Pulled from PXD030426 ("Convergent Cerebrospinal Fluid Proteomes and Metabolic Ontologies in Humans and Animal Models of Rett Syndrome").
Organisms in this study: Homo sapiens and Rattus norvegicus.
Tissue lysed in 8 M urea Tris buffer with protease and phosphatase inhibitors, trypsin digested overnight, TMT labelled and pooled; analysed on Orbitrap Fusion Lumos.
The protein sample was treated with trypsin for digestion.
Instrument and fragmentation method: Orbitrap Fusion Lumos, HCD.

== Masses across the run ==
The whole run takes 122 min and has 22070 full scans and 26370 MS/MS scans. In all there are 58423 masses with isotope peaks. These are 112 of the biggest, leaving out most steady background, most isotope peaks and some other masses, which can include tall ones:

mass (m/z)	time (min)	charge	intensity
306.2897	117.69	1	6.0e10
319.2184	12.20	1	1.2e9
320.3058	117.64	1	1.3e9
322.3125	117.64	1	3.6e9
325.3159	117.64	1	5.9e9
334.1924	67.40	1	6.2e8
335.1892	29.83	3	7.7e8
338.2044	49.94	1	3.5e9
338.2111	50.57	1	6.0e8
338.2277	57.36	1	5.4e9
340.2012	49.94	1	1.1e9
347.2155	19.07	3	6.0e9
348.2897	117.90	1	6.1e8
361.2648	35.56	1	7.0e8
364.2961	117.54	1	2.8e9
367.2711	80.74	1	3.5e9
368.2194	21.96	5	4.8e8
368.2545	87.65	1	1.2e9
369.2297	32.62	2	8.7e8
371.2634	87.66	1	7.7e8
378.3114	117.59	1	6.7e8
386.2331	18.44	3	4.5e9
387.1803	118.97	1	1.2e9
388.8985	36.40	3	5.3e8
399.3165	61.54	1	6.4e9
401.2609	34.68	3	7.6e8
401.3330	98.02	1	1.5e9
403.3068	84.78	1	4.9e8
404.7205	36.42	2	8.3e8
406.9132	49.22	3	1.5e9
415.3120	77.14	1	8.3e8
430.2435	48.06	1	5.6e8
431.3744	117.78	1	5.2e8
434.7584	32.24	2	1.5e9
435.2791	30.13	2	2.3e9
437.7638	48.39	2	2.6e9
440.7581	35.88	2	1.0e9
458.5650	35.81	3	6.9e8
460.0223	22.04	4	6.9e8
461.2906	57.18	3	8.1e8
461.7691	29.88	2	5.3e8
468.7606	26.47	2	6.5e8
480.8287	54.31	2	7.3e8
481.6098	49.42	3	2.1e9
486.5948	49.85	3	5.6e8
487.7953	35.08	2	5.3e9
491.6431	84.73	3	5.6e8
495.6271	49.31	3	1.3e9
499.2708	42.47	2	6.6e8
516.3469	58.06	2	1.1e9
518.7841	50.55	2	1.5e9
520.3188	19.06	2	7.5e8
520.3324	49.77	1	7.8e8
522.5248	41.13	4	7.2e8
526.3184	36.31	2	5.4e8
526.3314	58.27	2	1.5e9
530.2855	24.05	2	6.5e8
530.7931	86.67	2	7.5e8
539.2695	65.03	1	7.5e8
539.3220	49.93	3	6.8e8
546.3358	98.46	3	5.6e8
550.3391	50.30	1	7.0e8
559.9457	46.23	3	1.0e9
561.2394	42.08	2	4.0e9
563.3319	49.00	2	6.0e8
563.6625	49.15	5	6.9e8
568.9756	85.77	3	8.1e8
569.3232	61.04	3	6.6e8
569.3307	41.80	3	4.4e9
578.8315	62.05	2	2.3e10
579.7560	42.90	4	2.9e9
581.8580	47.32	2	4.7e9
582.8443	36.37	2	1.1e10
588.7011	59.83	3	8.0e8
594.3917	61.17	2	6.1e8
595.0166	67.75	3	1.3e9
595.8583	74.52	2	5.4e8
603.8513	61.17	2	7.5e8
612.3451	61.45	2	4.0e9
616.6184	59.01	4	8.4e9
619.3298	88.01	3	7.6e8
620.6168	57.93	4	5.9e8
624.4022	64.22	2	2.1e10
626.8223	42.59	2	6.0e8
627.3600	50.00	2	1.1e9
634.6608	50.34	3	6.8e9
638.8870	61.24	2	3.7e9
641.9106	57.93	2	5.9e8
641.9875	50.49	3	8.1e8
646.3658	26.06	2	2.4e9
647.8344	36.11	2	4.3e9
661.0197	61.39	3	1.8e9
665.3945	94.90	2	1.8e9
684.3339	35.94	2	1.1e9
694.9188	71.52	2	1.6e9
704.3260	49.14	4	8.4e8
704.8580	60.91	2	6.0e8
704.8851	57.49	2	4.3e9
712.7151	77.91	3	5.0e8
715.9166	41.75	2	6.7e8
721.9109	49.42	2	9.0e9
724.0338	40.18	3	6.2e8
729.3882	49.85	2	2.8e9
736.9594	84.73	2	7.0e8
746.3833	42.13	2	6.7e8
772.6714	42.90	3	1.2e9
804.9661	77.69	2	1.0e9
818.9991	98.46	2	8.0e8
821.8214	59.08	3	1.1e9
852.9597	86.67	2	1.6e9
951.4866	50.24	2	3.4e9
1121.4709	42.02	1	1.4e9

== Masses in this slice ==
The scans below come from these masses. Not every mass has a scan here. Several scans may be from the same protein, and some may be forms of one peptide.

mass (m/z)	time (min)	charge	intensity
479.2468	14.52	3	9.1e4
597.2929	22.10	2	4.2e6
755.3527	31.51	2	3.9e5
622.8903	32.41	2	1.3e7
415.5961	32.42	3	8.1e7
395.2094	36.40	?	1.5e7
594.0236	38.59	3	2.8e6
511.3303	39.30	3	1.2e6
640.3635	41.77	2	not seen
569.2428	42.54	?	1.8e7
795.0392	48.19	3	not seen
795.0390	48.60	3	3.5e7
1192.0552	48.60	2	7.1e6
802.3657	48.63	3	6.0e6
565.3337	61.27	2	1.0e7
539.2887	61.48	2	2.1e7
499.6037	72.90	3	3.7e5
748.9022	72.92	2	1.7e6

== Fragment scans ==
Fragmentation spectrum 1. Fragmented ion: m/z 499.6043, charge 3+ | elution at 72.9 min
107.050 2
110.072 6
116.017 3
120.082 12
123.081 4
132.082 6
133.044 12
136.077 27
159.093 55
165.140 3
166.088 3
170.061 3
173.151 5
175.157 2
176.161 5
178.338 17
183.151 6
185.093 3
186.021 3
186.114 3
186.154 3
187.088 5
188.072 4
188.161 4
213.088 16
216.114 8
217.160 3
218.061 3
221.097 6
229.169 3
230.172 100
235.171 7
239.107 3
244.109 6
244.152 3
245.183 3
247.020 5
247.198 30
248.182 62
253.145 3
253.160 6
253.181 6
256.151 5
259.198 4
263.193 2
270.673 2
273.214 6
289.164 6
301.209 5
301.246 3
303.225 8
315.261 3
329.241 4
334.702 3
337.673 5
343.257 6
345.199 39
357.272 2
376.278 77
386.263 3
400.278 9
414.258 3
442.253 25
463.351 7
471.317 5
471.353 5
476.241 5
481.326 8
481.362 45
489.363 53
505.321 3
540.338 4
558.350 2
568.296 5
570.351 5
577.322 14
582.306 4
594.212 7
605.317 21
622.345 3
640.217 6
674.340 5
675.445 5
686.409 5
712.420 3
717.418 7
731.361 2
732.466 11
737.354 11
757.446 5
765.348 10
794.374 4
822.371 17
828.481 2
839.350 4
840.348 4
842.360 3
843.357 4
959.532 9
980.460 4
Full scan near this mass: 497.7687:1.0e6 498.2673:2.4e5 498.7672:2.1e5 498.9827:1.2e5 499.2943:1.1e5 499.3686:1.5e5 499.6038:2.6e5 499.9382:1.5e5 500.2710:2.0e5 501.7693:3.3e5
Peak annotations: 376.28 is y1 +K[+229.1629] | 489.36 is y2 +I | 245.18 is y2^2 | 675.45 is y3 +W | 732.47 is y4 +G | 345.20 is b1 +[+229.1629]-D | 442.25 is b2 +P | 605.32 is b3 +Y | 765.35 is b4 +C[+57.0215] | 822.37 is b5 +G | 471.35 is y2-H2O | 568.30 is y7-NH3^2 | 414.26 is a2 | 577.32 is a3 | 737.35 is a4 | 794.37 is a5 | 133.04 is Imm-C(cam) | 136.08 is Imm-Y | 159.09 is Imm-W | 230.17 is cleaved tag
Match: [+229.1629]-DPYC[+57.0215]GWIK[+229.1629] (high, 99%)

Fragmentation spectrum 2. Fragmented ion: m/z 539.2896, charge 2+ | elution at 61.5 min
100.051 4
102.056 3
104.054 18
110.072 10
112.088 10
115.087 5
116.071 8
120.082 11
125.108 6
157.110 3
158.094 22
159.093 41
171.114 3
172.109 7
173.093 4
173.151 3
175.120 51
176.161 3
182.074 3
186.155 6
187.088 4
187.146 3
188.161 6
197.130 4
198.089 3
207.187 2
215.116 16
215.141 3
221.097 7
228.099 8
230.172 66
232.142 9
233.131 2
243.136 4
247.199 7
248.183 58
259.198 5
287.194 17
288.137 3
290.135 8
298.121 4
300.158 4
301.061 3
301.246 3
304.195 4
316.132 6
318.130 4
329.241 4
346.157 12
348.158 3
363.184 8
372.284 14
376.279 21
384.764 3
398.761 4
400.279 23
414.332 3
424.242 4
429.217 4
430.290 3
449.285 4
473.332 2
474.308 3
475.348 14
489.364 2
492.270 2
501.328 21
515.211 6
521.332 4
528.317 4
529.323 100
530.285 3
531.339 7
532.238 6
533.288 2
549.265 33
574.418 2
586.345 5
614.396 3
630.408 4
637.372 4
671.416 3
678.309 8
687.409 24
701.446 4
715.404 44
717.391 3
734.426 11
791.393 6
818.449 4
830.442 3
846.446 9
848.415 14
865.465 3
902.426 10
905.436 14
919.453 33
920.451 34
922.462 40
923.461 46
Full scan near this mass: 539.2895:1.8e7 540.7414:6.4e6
Peak annotations: 175.12 is y1 +R | 232.14 is y2 +G | 363.18 is y3 +M | 549.27 is y4 +W | 678.31 is y5 +E | 791.39 is y6 +L | 287.19 is b1 +[+229.1629]-G | 400.28 is b2 +L | 529.32 is b3 +E | 715.40 is b4 +W | 846.45 is b5 +M | 157.11 is y1-H2O | 158.09 is y1-NH3 | 215.12 is y2-NH3 | 346.16 is y3-NH3 | 532.24 is y4-NH3 | 259.20 is a1 | 372.28 is a2 | 501.33 is a3 | 687.41 is a4 | 818.45 is a5 | 530.29 is p-H2O^2 | 215.14 is internal LE-CO | 243.14 is internal LE | 288.14 is internal EW-CO | 290.14 is internal WM-CO | 298.12 is internal EW-H2O | 316.13 is internal EW | 318.13 is internal WM | 429.22 is internal LEW | 102.06 is Imm-E | 104.05 is Imm-M | 112.09 is Imm-R-NH3 | 159.09 is Imm-W | 230.17 is cleaved tag
Match: [+229.1629]-GLEWMGR (high, 99%)

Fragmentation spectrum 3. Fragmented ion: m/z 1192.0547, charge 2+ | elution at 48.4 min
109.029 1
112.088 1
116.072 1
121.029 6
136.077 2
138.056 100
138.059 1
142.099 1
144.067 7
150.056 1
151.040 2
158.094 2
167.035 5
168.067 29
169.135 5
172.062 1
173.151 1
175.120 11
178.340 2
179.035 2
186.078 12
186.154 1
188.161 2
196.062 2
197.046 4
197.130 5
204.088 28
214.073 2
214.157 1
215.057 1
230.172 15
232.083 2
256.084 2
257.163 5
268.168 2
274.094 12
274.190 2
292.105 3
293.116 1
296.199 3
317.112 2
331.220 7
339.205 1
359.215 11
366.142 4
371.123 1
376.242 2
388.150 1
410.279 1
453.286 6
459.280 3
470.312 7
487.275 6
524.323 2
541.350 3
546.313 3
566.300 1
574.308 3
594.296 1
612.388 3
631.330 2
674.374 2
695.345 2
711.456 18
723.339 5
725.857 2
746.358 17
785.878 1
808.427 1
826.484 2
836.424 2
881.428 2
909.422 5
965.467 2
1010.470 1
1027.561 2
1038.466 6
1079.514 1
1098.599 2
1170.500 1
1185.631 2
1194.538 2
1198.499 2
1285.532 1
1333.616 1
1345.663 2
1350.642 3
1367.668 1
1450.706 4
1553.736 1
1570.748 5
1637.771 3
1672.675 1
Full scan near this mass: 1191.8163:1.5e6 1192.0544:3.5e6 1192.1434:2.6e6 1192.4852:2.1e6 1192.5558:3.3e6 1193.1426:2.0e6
Peak annotations: 175.12 is y1 +R | 274.19 is y2 +V | 470.31 is y4 +PV | 541.35 is y5 +A | 612.39 is y6 +A | 711.46 is y7 +V | 826.48 is y8 +D | 1027.56 is y10 +SN | 1098.60 is y11 +A | 1185.63 is y12 +S | 1345.66 is y13 +C[+57.0215] | 1637.77 is y15 +YE | 359.22 is b1 +[+229.1629]-E | 487.28 is b2 +Q | 574.31 is b3 +S | 631.33 is b4 +G | 746.36 is b5 +D | 909.42 is b6 +Y | 1038.47 is b7 +E | 1198.50 is b8 +C[+57.0215] | 1285.53 is b9 +S | 1672.68 is b13 | 158.09 is y1-NH3 | 257.16 is y2-NH3 | 453.29 is y4-NH3 | 524.32 is y5-NH3 | 331.22 is a1 | 459.28 is a2 | 546.31 is a3 | 881.43 is a6 | 1010.47 is a7 | 1170.50 is a8 | 268.17 is internal APV | 296.20 is internal PVV | 317.11 is internal SND | 339.21 is internal VAAP | 388.15 is internal QSGD | 112.09 is Imm-R-NH3 | 136.08 is Imm-Y | 230.17 is cleaved tag
Match: [+229.1629]-EQSGDYEC[+57.0215]SASNDVAAPVVR (high, 99%)

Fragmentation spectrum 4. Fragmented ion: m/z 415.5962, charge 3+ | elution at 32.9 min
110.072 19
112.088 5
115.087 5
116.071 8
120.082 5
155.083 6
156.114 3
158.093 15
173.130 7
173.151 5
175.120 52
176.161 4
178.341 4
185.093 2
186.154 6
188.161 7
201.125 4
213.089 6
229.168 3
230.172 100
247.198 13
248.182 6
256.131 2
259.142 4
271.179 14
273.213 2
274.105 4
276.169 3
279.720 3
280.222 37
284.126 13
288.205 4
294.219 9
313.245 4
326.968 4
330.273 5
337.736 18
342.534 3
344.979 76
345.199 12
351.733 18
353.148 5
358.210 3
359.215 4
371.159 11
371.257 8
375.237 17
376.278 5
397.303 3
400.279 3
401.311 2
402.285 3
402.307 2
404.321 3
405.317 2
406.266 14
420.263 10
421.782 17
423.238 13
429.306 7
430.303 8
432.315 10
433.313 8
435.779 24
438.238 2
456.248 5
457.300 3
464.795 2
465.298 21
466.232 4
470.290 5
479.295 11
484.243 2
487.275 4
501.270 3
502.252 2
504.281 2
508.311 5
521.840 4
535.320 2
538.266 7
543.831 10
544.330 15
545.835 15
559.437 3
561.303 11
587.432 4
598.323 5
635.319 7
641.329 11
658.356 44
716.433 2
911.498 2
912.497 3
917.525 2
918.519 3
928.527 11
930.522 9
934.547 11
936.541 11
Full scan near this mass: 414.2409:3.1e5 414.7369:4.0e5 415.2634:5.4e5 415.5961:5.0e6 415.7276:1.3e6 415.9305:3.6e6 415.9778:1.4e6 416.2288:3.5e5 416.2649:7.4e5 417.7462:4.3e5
Peak annotations: 175.12 is y1 +R | 288.21 is y2 +L | 375.24 is y3 +S | 504.28 is y4 +E | 561.30 is y5 +G | 658.36 is y6 +P | 587.43 is b1 +[+229.1629]-K[+229.1629] | 294.22 is b1^2 | 371.26 is b3^2 +PG | 435.78 is b4^2 +E | 479.30 is b5^2 +S | 158.09 is y1-NH3 | 271.18 is y2-NH3 | 358.21 is y3-NH3 | 641.33 is y6-NH3 | 470.29 is b5-H2O^2 | 559.44 is a1 | 274.11 is internal GES | 284.13 is internal PGE | 371.16 is internal PGES | 484.24 is internal PGESL | 112.09 is Imm-R-NH3 | 230.17 is cleaved tag
Match: [+229.1629]-K[+229.1629]PGESLR (high, 99%)

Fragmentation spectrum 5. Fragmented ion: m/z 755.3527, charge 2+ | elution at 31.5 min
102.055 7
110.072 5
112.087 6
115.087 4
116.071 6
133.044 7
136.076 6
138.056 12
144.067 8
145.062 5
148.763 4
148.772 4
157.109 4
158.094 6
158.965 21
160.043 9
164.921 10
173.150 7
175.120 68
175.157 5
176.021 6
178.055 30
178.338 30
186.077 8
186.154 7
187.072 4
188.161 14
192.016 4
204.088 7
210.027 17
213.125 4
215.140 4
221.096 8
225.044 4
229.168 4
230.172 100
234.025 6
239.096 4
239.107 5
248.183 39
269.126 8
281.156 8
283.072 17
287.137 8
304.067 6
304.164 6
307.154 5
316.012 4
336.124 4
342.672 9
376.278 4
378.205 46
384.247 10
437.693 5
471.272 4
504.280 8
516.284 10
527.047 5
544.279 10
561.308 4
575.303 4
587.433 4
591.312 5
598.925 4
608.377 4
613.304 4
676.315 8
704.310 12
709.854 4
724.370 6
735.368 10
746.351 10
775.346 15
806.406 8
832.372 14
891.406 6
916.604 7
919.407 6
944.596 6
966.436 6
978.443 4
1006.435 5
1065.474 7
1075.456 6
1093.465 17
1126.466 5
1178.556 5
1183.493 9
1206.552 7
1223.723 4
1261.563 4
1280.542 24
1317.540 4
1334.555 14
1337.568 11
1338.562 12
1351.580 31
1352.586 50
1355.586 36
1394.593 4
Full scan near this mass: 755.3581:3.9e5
Peak annotations: 175.12 is y1 +R | 304.16 is y2 +E | 504.28 is y4 +SL | 591.31 is y5 +S | 735.37 is y7 +GS | 806.41 is y8 +A | 966.44 is y9 +C[+57.0215] | 1126.47 is y10 +C[+57.0215] | 1183.49 is y11 +G | 384.25 is b2 +[+229.1629]-PG | 544.28 is b3 +C[+57.0215] | 704.31 is b4 +C[+57.0215] | 775.35 is b5 +A | 832.37 is b6 +G | 919.41 is b7 +S | 1006.44 is b8 +S | 1093.47 is b9 +S | 1206.55 is b10 +L | 157.11 is y1-H2O | 158.09 is y1-NH3 | 287.14 is y2-NH3 | 1075.46 is b9-H2O | 516.28 is a3 | 676.32 is a4 | 891.41 is a7 | 978.44 is a8 | 1065.47 is a9 | 1178.56 is a10 | 746.35 is p-H2O^2 | 102.06 is Imm-E | 112.09 is Imm-R-NH3 | 133.04 is Imm-C(cam) | 230.17 is cleaved tag
Match: [+229.1629]-PGC[+57.0215]C[+57.0215]AGSSSLER (high, 99%)

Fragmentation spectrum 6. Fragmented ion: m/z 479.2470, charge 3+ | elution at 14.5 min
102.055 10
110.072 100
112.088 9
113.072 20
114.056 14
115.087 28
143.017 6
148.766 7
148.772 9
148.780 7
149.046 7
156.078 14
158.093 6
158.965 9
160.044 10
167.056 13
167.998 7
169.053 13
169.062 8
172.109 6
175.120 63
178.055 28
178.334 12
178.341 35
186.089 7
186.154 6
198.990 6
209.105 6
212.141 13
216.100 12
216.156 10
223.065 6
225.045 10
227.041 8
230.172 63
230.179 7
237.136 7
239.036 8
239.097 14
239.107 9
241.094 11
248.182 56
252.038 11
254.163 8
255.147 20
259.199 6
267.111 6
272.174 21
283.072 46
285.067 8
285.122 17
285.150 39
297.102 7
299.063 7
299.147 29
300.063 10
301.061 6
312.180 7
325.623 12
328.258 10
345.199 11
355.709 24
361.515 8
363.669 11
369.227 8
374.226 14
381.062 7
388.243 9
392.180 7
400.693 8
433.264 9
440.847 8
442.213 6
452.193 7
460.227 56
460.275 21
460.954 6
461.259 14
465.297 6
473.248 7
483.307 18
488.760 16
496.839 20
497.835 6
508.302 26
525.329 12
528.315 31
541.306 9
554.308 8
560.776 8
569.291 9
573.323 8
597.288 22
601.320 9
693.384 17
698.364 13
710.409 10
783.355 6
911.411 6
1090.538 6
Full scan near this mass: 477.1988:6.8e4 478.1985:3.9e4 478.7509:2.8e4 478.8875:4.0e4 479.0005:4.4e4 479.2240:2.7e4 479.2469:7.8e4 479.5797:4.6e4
Peak annotations: 175.12 is y1 +R | 272.17 is y2 +P | 525.33 is y4 +PR | 710.41 is y6 +GQ | 355.71 is y6^2 | 488.76 is y8^2 +HE | 345.20 is b1 +[+229.1629]-D | 460.23 is b2 +D | 597.29 is b3 +H | 299.15 is b3^2 | 363.67 is b4^2 +E | 783.36 is b5 +G | 392.18 is b5^2 | 911.41 is b6 +Q | 158.09 is y1-NH3 | 254.16 is y2-H2O | 255.15 is y2-NH3 | 508.30 is y4-NH3 | 693.38 is y6-NH3 | 442.21 is b2-H2O | 569.29 is a3 | 473.25 is p-H2O^3 | 452.19 is internal HEGQ | 102.06 is Imm-E | 110.07 is Imm-H | 112.09 is Imm-R-NH3 | 230.17 is cleaved tag
Match: [+229.1629]-DDHEGQPRPR (high, 99%)

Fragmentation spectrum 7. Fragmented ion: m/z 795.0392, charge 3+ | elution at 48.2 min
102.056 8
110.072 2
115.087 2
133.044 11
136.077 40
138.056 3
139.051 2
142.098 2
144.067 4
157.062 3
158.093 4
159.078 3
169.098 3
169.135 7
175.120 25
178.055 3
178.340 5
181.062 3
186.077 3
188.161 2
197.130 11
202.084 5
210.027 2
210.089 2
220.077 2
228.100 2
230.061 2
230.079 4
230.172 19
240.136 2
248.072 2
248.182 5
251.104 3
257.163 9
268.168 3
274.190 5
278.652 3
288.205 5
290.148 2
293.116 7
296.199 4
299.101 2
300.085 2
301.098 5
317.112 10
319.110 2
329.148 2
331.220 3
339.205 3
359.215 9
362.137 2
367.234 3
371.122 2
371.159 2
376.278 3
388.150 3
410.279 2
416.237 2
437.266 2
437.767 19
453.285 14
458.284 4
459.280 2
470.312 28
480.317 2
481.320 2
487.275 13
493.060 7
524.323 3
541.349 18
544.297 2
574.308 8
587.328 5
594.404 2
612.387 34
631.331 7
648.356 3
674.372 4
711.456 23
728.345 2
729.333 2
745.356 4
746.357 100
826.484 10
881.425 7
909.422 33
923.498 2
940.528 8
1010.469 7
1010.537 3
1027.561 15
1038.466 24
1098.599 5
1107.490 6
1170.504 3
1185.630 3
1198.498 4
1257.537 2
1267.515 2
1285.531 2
The same neutral mass as scan 3, in a different charge state and at about the same time. The peaks in common include scan 3's y4, y5, y6, y7, y8, y10, y11 and y12.
Peak annotations: 175.12 is y1 +R | 274.19 is y2 +V | 470.31 is y4 +PV | 541.35 is y5 +A | 612.39 is y6 +A | 711.46 is y7 +V | 826.48 is y8 +D | 940.53 is y9 +N | 1027.56 is y10 +S | 1098.60 is y11 +A | 1185.63 is y12 +S | 359.22 is b1 +[+229.1629]-E | 487.28 is b2 +Q | 574.31 is b3 +S | 631.33 is b4 +G | 746.36 is b5 +D | 909.42 is b6 +Y | 1038.47 is b7 +E | 1198.50 is b8 +C[+57.0215] | 1285.53 is b9 +S | 158.09 is y1-NH3 | 257.16 is y2-NH3 | 453.29 is y4-NH3 | 524.32 is y5-NH3 | 923.50 is y9-NH3 | 1010.54 is y10-NH3 | 728.35 is b5-H2O | 729.33 is b5-NH3 | 1267.52 is b9-H2O | 331.22 is a1 | 459.28 is a2 | 881.43 is a6 | 1010.47 is a7 | 1170.50 is a8 | 1257.54 is a9 | 159.08 is internal SA | 169.10 is internal AP | 169.14 is internal PV-CO | 197.13 is internal PV | 202.08 is internal SN | 220.08 is internal C[+57.0215]S-CO | 230.06 is internal C[+57.0215]S-H2O | 230.08 is internal ND | 240.14 is internal AAP | 248.07 is internal C[+57.0215]S | 268.17 is internal APV | 293.12 is internal YE | 296.20 is internal PVV | 299.10 is internal SND-H2O | 301.10 is internal C[+57.0215]SA-H2O | 317.11 is internal SND | 319.11 is internal C[+57.0215]SA | 329.15 is internal NDV | 339.21 is internal VAAP | 367.23 is internal APVV | 388.15 is internal QSGD | 102.06 is Imm-E | 133.04 is Imm-C(cam) | 136.08 is Imm-Y | 230.17 is cleaved tag
Match: [+229.1629]-EQSGDYEC[+57.0215]SASNDVAAPVVR (high, 99%)

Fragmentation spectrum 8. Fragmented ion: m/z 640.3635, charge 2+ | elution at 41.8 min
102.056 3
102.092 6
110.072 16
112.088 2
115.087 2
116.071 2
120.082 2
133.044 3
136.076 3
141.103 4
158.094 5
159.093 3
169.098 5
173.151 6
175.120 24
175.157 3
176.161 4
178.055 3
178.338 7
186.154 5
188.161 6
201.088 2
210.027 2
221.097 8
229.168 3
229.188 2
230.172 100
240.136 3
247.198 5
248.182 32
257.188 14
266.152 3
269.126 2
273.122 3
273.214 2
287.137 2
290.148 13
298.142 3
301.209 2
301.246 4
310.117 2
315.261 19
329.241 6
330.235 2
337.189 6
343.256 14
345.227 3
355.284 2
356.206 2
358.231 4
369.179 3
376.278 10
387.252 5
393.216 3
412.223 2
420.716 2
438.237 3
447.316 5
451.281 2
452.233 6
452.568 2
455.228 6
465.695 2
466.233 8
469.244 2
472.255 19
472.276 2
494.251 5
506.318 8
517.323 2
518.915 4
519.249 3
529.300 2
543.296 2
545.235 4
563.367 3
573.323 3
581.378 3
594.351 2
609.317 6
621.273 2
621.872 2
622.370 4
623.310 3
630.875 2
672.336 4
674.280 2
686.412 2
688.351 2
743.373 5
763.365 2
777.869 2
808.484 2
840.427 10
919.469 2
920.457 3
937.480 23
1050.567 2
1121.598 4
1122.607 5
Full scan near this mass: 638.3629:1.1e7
Peak annotations: 175.12 is y1 +R | 472.26 is y4 +PAE | 672.34 is y6 +AE | 743.37 is y7 +A | 840.43 is y8 +P | 420.72 is y8^2 | 937.48 is y9 +P | 469.24 is y9^2 | 343.26 is b1 +[+229.1629]-L | 808.48 is b6 | 158.09 is y1-NH3 | 287.14 is y2-NH3 | 455.23 is y4-NH3 | 919.47 is y9-H2O | 920.46 is y9-NH3 | 315.26 is a1 | 240.14 is internal PAA | 266.15 is internal PPA | 298.14 is internal AEP | 337.19 is internal PPAA | 369.18 is internal PAAE | 466.23 is internal PPAAE | 102.06 is Imm-E | 112.09 is Imm-R-NH3 | 230.17 is cleaved tag
Match: [+229.1629]-LPPAAEPAER (high, 99%)

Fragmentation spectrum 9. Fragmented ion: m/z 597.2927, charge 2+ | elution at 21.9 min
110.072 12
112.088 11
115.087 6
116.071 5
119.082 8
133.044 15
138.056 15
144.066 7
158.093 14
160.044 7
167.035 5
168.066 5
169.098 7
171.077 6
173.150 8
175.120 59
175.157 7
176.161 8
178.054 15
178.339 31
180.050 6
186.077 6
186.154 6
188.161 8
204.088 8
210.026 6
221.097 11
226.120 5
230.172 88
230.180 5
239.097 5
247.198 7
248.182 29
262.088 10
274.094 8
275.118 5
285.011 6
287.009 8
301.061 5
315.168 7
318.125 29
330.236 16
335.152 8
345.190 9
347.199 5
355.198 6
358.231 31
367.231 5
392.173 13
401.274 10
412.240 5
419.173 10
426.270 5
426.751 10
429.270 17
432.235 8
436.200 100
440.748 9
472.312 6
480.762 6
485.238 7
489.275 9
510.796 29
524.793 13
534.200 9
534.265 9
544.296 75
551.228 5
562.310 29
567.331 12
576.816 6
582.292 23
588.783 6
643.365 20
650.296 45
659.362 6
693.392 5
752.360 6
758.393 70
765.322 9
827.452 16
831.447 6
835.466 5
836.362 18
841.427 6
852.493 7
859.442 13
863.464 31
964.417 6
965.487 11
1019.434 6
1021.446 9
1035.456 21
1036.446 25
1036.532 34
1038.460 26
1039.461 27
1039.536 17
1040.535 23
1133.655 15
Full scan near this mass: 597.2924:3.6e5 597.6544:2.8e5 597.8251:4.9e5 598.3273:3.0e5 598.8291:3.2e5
Peak annotations: 175.12 is y1 +R | 335.15 is y2 +C[+57.0215] | 436.20 is y3 +T | 551.23 is y4 +D | 650.30 is y5 +V | 765.32 is y6 +D | 836.36 is y7 +A | 358.23 is b1 +[+229.1629]-Q | 429.27 is b2 +A | 544.30 is b3 +D | 643.37 is b4 +V | 758.39 is b5 +D | 859.44 is b6 +T | 158.09 is y1-NH3 | 318.13 is y2-NH3 | 419.17 is y3-NH3 | 534.20 is y4-NH3 | 412.24 is b2-NH3 | 841.43 is b6-H2O | 330.24 is a1 | 401.27 is a2 | 831.45 is a6 | 588.78 is p-NH3^2 | 112.09 is Imm-R-NH3 | 133.04 is Imm-C(cam) | 230.17 is cleaved tag
Match: [+229.1629]-QADVDTC[+57.0215]R (high, 99%)

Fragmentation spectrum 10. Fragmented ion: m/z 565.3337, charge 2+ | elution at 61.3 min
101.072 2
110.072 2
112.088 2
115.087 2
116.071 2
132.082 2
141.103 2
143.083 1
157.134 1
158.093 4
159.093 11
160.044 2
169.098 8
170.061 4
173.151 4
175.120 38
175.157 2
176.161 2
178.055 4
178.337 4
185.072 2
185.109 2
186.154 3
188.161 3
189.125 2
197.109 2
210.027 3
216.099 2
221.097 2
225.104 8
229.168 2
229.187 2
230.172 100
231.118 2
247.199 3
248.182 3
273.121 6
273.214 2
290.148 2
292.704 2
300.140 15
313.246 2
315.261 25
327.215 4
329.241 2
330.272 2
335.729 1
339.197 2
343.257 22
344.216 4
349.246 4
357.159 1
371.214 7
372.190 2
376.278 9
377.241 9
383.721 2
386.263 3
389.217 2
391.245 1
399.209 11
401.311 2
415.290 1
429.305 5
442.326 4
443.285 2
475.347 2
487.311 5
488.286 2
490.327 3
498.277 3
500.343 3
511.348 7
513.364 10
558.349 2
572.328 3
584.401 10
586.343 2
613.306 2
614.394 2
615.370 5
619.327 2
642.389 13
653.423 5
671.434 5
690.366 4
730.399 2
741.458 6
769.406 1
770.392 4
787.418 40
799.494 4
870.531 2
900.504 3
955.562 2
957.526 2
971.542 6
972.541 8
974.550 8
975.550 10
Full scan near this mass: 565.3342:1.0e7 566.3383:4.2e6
Peak annotations: 175.12 is y1 +R | 290.15 is y2 +D | 389.22 is y3 +V | 488.29 is y4 +V | 619.33 is y5 +M | 690.37 is y6 +A | 787.42 is y7 +P | 343.26 is b1 +[+229.1629]-I | 511.35 is b3 +PA | 642.39 is b4 +M | 741.46 is b5 +V | 955.56 is b7 +VD | 158.09 is y1-NH3 | 273.12 is y2-NH3 | 372.19 is y3-NH3 | 769.41 is y7-H2O | 770.39 is y7-NH3 | 315.26 is a1 | 614.39 is a4 | 300.14 is internal PAM | 399.21 is internal PAMV | 498.28 is internal PAMVV | 613.31 is internal PAMVVD | 112.09 is Imm-R-NH3 | 230.17 is cleaved tag
Match: [+229.1629]-IPAMVVDR (high, 99%)

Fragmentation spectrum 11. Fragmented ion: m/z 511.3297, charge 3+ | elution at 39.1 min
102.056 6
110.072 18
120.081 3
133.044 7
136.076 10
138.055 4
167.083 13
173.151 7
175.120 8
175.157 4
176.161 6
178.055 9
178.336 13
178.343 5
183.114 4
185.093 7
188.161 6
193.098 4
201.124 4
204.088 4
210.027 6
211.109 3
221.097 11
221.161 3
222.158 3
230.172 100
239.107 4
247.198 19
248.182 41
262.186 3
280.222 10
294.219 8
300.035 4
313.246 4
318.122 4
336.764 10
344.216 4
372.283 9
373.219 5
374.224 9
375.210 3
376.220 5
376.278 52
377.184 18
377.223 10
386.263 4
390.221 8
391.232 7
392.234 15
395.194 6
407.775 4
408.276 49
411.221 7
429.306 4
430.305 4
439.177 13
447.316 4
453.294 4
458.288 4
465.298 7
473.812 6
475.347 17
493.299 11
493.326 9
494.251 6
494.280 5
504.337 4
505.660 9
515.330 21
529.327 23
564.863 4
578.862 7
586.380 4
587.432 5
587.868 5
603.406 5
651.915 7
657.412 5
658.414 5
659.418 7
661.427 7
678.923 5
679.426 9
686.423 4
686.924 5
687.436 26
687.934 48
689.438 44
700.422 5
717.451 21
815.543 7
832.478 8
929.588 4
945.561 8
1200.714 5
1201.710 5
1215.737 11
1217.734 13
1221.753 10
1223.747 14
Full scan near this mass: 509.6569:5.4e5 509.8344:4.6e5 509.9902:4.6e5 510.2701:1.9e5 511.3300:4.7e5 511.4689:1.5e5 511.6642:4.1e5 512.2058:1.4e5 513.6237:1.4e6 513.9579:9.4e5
Peak annotations: 376.28 is y1 +K[+229.1629] | 475.35 is y2 +V | 603.41 is y3 +Q | 717.45 is y4 +N | 832.48 is y5 +D | 945.56 is y6 +I | 587.43 is b1 +[+229.1629]-K[+229.1629] | 294.22 is b1^2 | 815.54 is b3 +ID | 408.28 is b3^2 | 929.59 is b4 +N | 465.30 is b4^2 | 529.33 is b5^2 +Q | 578.86 is b6^2 +V | 586.38 is y3-NH3 | 700.42 is y4-NH3 | 505.66 is p-NH3^3 | 230.17 is cleaved tag
Match: [+229.1629]-K[+229.1629]IDNQVK[+229.1629] (high, 99%)

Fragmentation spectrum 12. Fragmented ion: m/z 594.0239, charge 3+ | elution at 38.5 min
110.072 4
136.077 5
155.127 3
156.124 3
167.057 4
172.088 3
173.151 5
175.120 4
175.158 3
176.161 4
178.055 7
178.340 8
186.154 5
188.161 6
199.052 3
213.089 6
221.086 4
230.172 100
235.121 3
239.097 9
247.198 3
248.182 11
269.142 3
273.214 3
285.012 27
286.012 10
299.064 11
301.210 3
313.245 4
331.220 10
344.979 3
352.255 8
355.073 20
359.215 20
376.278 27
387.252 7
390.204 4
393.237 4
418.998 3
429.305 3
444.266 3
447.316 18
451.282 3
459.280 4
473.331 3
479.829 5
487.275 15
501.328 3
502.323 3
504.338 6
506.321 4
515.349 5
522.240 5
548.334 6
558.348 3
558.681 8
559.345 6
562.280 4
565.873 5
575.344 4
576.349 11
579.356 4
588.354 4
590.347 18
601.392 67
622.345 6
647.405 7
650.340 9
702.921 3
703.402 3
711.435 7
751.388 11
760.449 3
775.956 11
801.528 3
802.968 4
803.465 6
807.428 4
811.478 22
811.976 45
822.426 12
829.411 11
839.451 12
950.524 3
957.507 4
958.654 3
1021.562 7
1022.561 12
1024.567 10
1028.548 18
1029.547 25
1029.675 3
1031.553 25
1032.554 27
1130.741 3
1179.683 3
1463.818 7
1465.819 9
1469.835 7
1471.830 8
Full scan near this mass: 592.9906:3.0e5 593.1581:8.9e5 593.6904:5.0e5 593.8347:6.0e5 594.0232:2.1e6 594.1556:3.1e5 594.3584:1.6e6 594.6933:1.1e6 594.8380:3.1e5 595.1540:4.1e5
Peak annotations: 376.28 is y1 +K[+229.1629] | 504.34 is y2 +Q | 601.39 is y3 +P | 958.65 is y4 +K[+229.1629] | 479.83 is y4^2 | 515.35 is y5^2 +A | 1130.74 is y6 +T | 565.87 is y6^2 | 647.41 is y7^2 +Y | 711.44 is y8^2 +Q | 359.22 is b1 +[+229.1629]-E | 487.28 is b2 +Q | 650.34 is b3 +Y | 751.39 is b4 +T | 822.43 is b5 +A | 1179.68 is b6 +K[+229.1629] | 590.35 is b6^2 | 702.92 is y8-NH3^2 | 331.22 is a1 | 459.28 is a2 | 622.35 is a3 | 588.35 is p-NH3^3 | 136.08 is Imm-Y | 230.17 is cleaved tag
Match: [+229.1629]-EQYTAK[+229.1629]PQK[+229.1629] (high, 99%)

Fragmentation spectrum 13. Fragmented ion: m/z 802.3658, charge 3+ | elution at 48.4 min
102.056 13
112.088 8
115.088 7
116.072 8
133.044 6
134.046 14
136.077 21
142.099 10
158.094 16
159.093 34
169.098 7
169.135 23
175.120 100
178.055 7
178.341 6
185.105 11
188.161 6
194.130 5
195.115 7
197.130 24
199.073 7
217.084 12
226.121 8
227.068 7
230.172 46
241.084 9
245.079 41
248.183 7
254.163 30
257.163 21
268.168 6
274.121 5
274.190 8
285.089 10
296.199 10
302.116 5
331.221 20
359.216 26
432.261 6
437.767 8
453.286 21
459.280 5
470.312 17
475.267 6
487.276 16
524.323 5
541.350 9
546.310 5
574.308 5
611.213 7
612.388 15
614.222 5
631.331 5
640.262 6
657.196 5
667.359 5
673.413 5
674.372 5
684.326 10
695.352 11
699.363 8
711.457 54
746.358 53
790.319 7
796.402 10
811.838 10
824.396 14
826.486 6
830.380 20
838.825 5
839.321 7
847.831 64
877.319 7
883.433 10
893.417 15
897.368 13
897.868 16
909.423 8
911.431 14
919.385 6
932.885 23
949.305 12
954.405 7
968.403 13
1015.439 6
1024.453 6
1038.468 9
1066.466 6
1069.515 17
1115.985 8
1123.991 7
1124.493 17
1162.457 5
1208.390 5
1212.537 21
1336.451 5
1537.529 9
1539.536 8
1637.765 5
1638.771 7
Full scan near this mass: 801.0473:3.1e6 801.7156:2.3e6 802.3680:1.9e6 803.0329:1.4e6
Peak annotations: -
Match: none found

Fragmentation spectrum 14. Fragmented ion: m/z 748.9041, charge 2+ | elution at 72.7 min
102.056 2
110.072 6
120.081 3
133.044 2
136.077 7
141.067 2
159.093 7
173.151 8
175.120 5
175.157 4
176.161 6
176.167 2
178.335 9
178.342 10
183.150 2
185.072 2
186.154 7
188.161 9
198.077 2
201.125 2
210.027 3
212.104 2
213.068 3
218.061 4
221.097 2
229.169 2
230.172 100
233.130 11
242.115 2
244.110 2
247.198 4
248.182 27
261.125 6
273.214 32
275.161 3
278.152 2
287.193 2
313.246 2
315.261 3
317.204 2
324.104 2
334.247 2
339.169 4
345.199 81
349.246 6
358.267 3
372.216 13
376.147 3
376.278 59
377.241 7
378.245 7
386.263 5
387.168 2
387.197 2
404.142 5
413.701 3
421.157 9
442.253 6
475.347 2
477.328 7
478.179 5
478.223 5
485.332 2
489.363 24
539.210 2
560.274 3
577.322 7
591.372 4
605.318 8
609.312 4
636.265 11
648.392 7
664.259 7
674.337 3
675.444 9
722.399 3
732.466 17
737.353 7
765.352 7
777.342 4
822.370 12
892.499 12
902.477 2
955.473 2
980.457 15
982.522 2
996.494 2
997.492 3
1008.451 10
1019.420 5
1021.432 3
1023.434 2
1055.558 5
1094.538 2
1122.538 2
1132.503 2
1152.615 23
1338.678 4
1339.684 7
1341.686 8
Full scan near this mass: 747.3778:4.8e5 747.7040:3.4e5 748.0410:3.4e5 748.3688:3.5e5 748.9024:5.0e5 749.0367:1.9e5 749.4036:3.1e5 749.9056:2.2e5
The same neutral mass as scan 1, at another charge and at about the same time. Shared peaks include scan 1's b2, b3, b4, b5, y1, y2, y3 and y4.
Peak annotations: 376.28 is y1 +K[+229.1629] | 489.36 is y2 +I | 675.44 is y3 +W | 732.47 is y4 +G | 892.50 is y5 +C[+57.0215] | 1055.56 is y6 +Y | 1152.62 is y7 +P | 345.20 is b1 +[+229.1629]-D | 442.25 is b2 +P | 605.32 is b3 +Y | 765.35 is b4 +C[+57.0215] | 822.37 is b5 +G | 1008.45 is b6 +W | 358.27 is y1-H2O | 317.20 is a1 | 577.32 is a3 | 737.35 is a4 | 980.46 is a6 | 404.14 is internal C[+57.0215]GW | 421.16 is internal PYC[+57.0215] | 478.18 is internal PYC[+57.0215]G | 664.26 is internal PYC[+57.0215]GW | 777.34 is internal PYC[+57.0215]GWI | 133.04 is Imm-C(cam) | 136.08 is Imm-Y | 159.09 is Imm-W | 230.17 is cleaved tag
Match: [+229.1629]-DPYC[+57.0215]GWIK[+229.1629] (high, 99%)

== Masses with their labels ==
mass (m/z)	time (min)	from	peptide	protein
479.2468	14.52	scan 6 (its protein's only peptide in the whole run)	[+229.1629]-DDHEGQPRPR	NXPH3 (rests on one peptide)
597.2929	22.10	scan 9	[+229.1629]-QADVDTC[+57.0215]R	SEMA6A
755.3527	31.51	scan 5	[+229.1629]-PGC[+57.0215]C[+57.0215]AGSSSLER	SEMA6A
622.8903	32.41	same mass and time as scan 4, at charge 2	[+229.1629]-K[+229.1629]PGESLR	IGHV5-10-1
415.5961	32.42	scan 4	[+229.1629]-K[+229.1629]PGESLR	IGHV5-10-1
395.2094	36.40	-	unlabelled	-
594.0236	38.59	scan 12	[+229.1629]-EQYTAK[+229.1629]PQK[+229.1629]	SORCS1
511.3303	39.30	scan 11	[+229.1629]-K[+229.1629]IDNQVK[+229.1629]	SORCS1
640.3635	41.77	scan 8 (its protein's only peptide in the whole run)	[+229.1629]-LPPAAEPAER	FAM20C (rests on one peptide)
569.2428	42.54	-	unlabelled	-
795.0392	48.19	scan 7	[+229.1629]-EQSGDYEC[+57.0215]SASNDVAAPVVR	NTM
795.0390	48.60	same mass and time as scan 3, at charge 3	[+229.1629]-EQSGDYEC[+57.0215]SASNDVAAPVVR	NTM
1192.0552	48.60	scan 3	[+229.1629]-EQSGDYEC[+57.0215]SASNDVAAPVVR	NTM
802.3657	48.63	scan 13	unlabelled	-
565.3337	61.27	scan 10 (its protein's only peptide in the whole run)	[+229.1629]-IPAMVVDR	MSTN (rests on one peptide)
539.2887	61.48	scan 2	[+229.1629]-GLEWMGR	IGHV5-10-1
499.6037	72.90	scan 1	[+229.1629]-DPYC[+57.0215]GWIK[+229.1629]	SEMA6A
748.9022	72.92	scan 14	[+229.1629]-DPYC[+57.0215]GWIK[+229.1629]	SEMA6A

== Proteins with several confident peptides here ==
- Scans 1, 5, 9 and 14: 3 peptides of Semaphorin-6A (SEMA6A, Q9H2E6, Homo sapiens). These scans cover residues 101-108, 366-377 and 530-537 of its 1030 residues.
- Scans 2 and 4: 2 peptides of Immunoglobulin heavy variable 5-10-1 (IGHV5-10-1, A0A0J9YXX1, Homo sapiens). These scans cover residues 32-38 and 63-69 of its 117 residues.
- Scans 11 and 12: 2 peptides of VPS10 domain-containing receptor SorCS1 (SORCS1, Q8WY21, Homo sapiens). These scans cover residues 484-490 and 783-791 of its 1168 residues.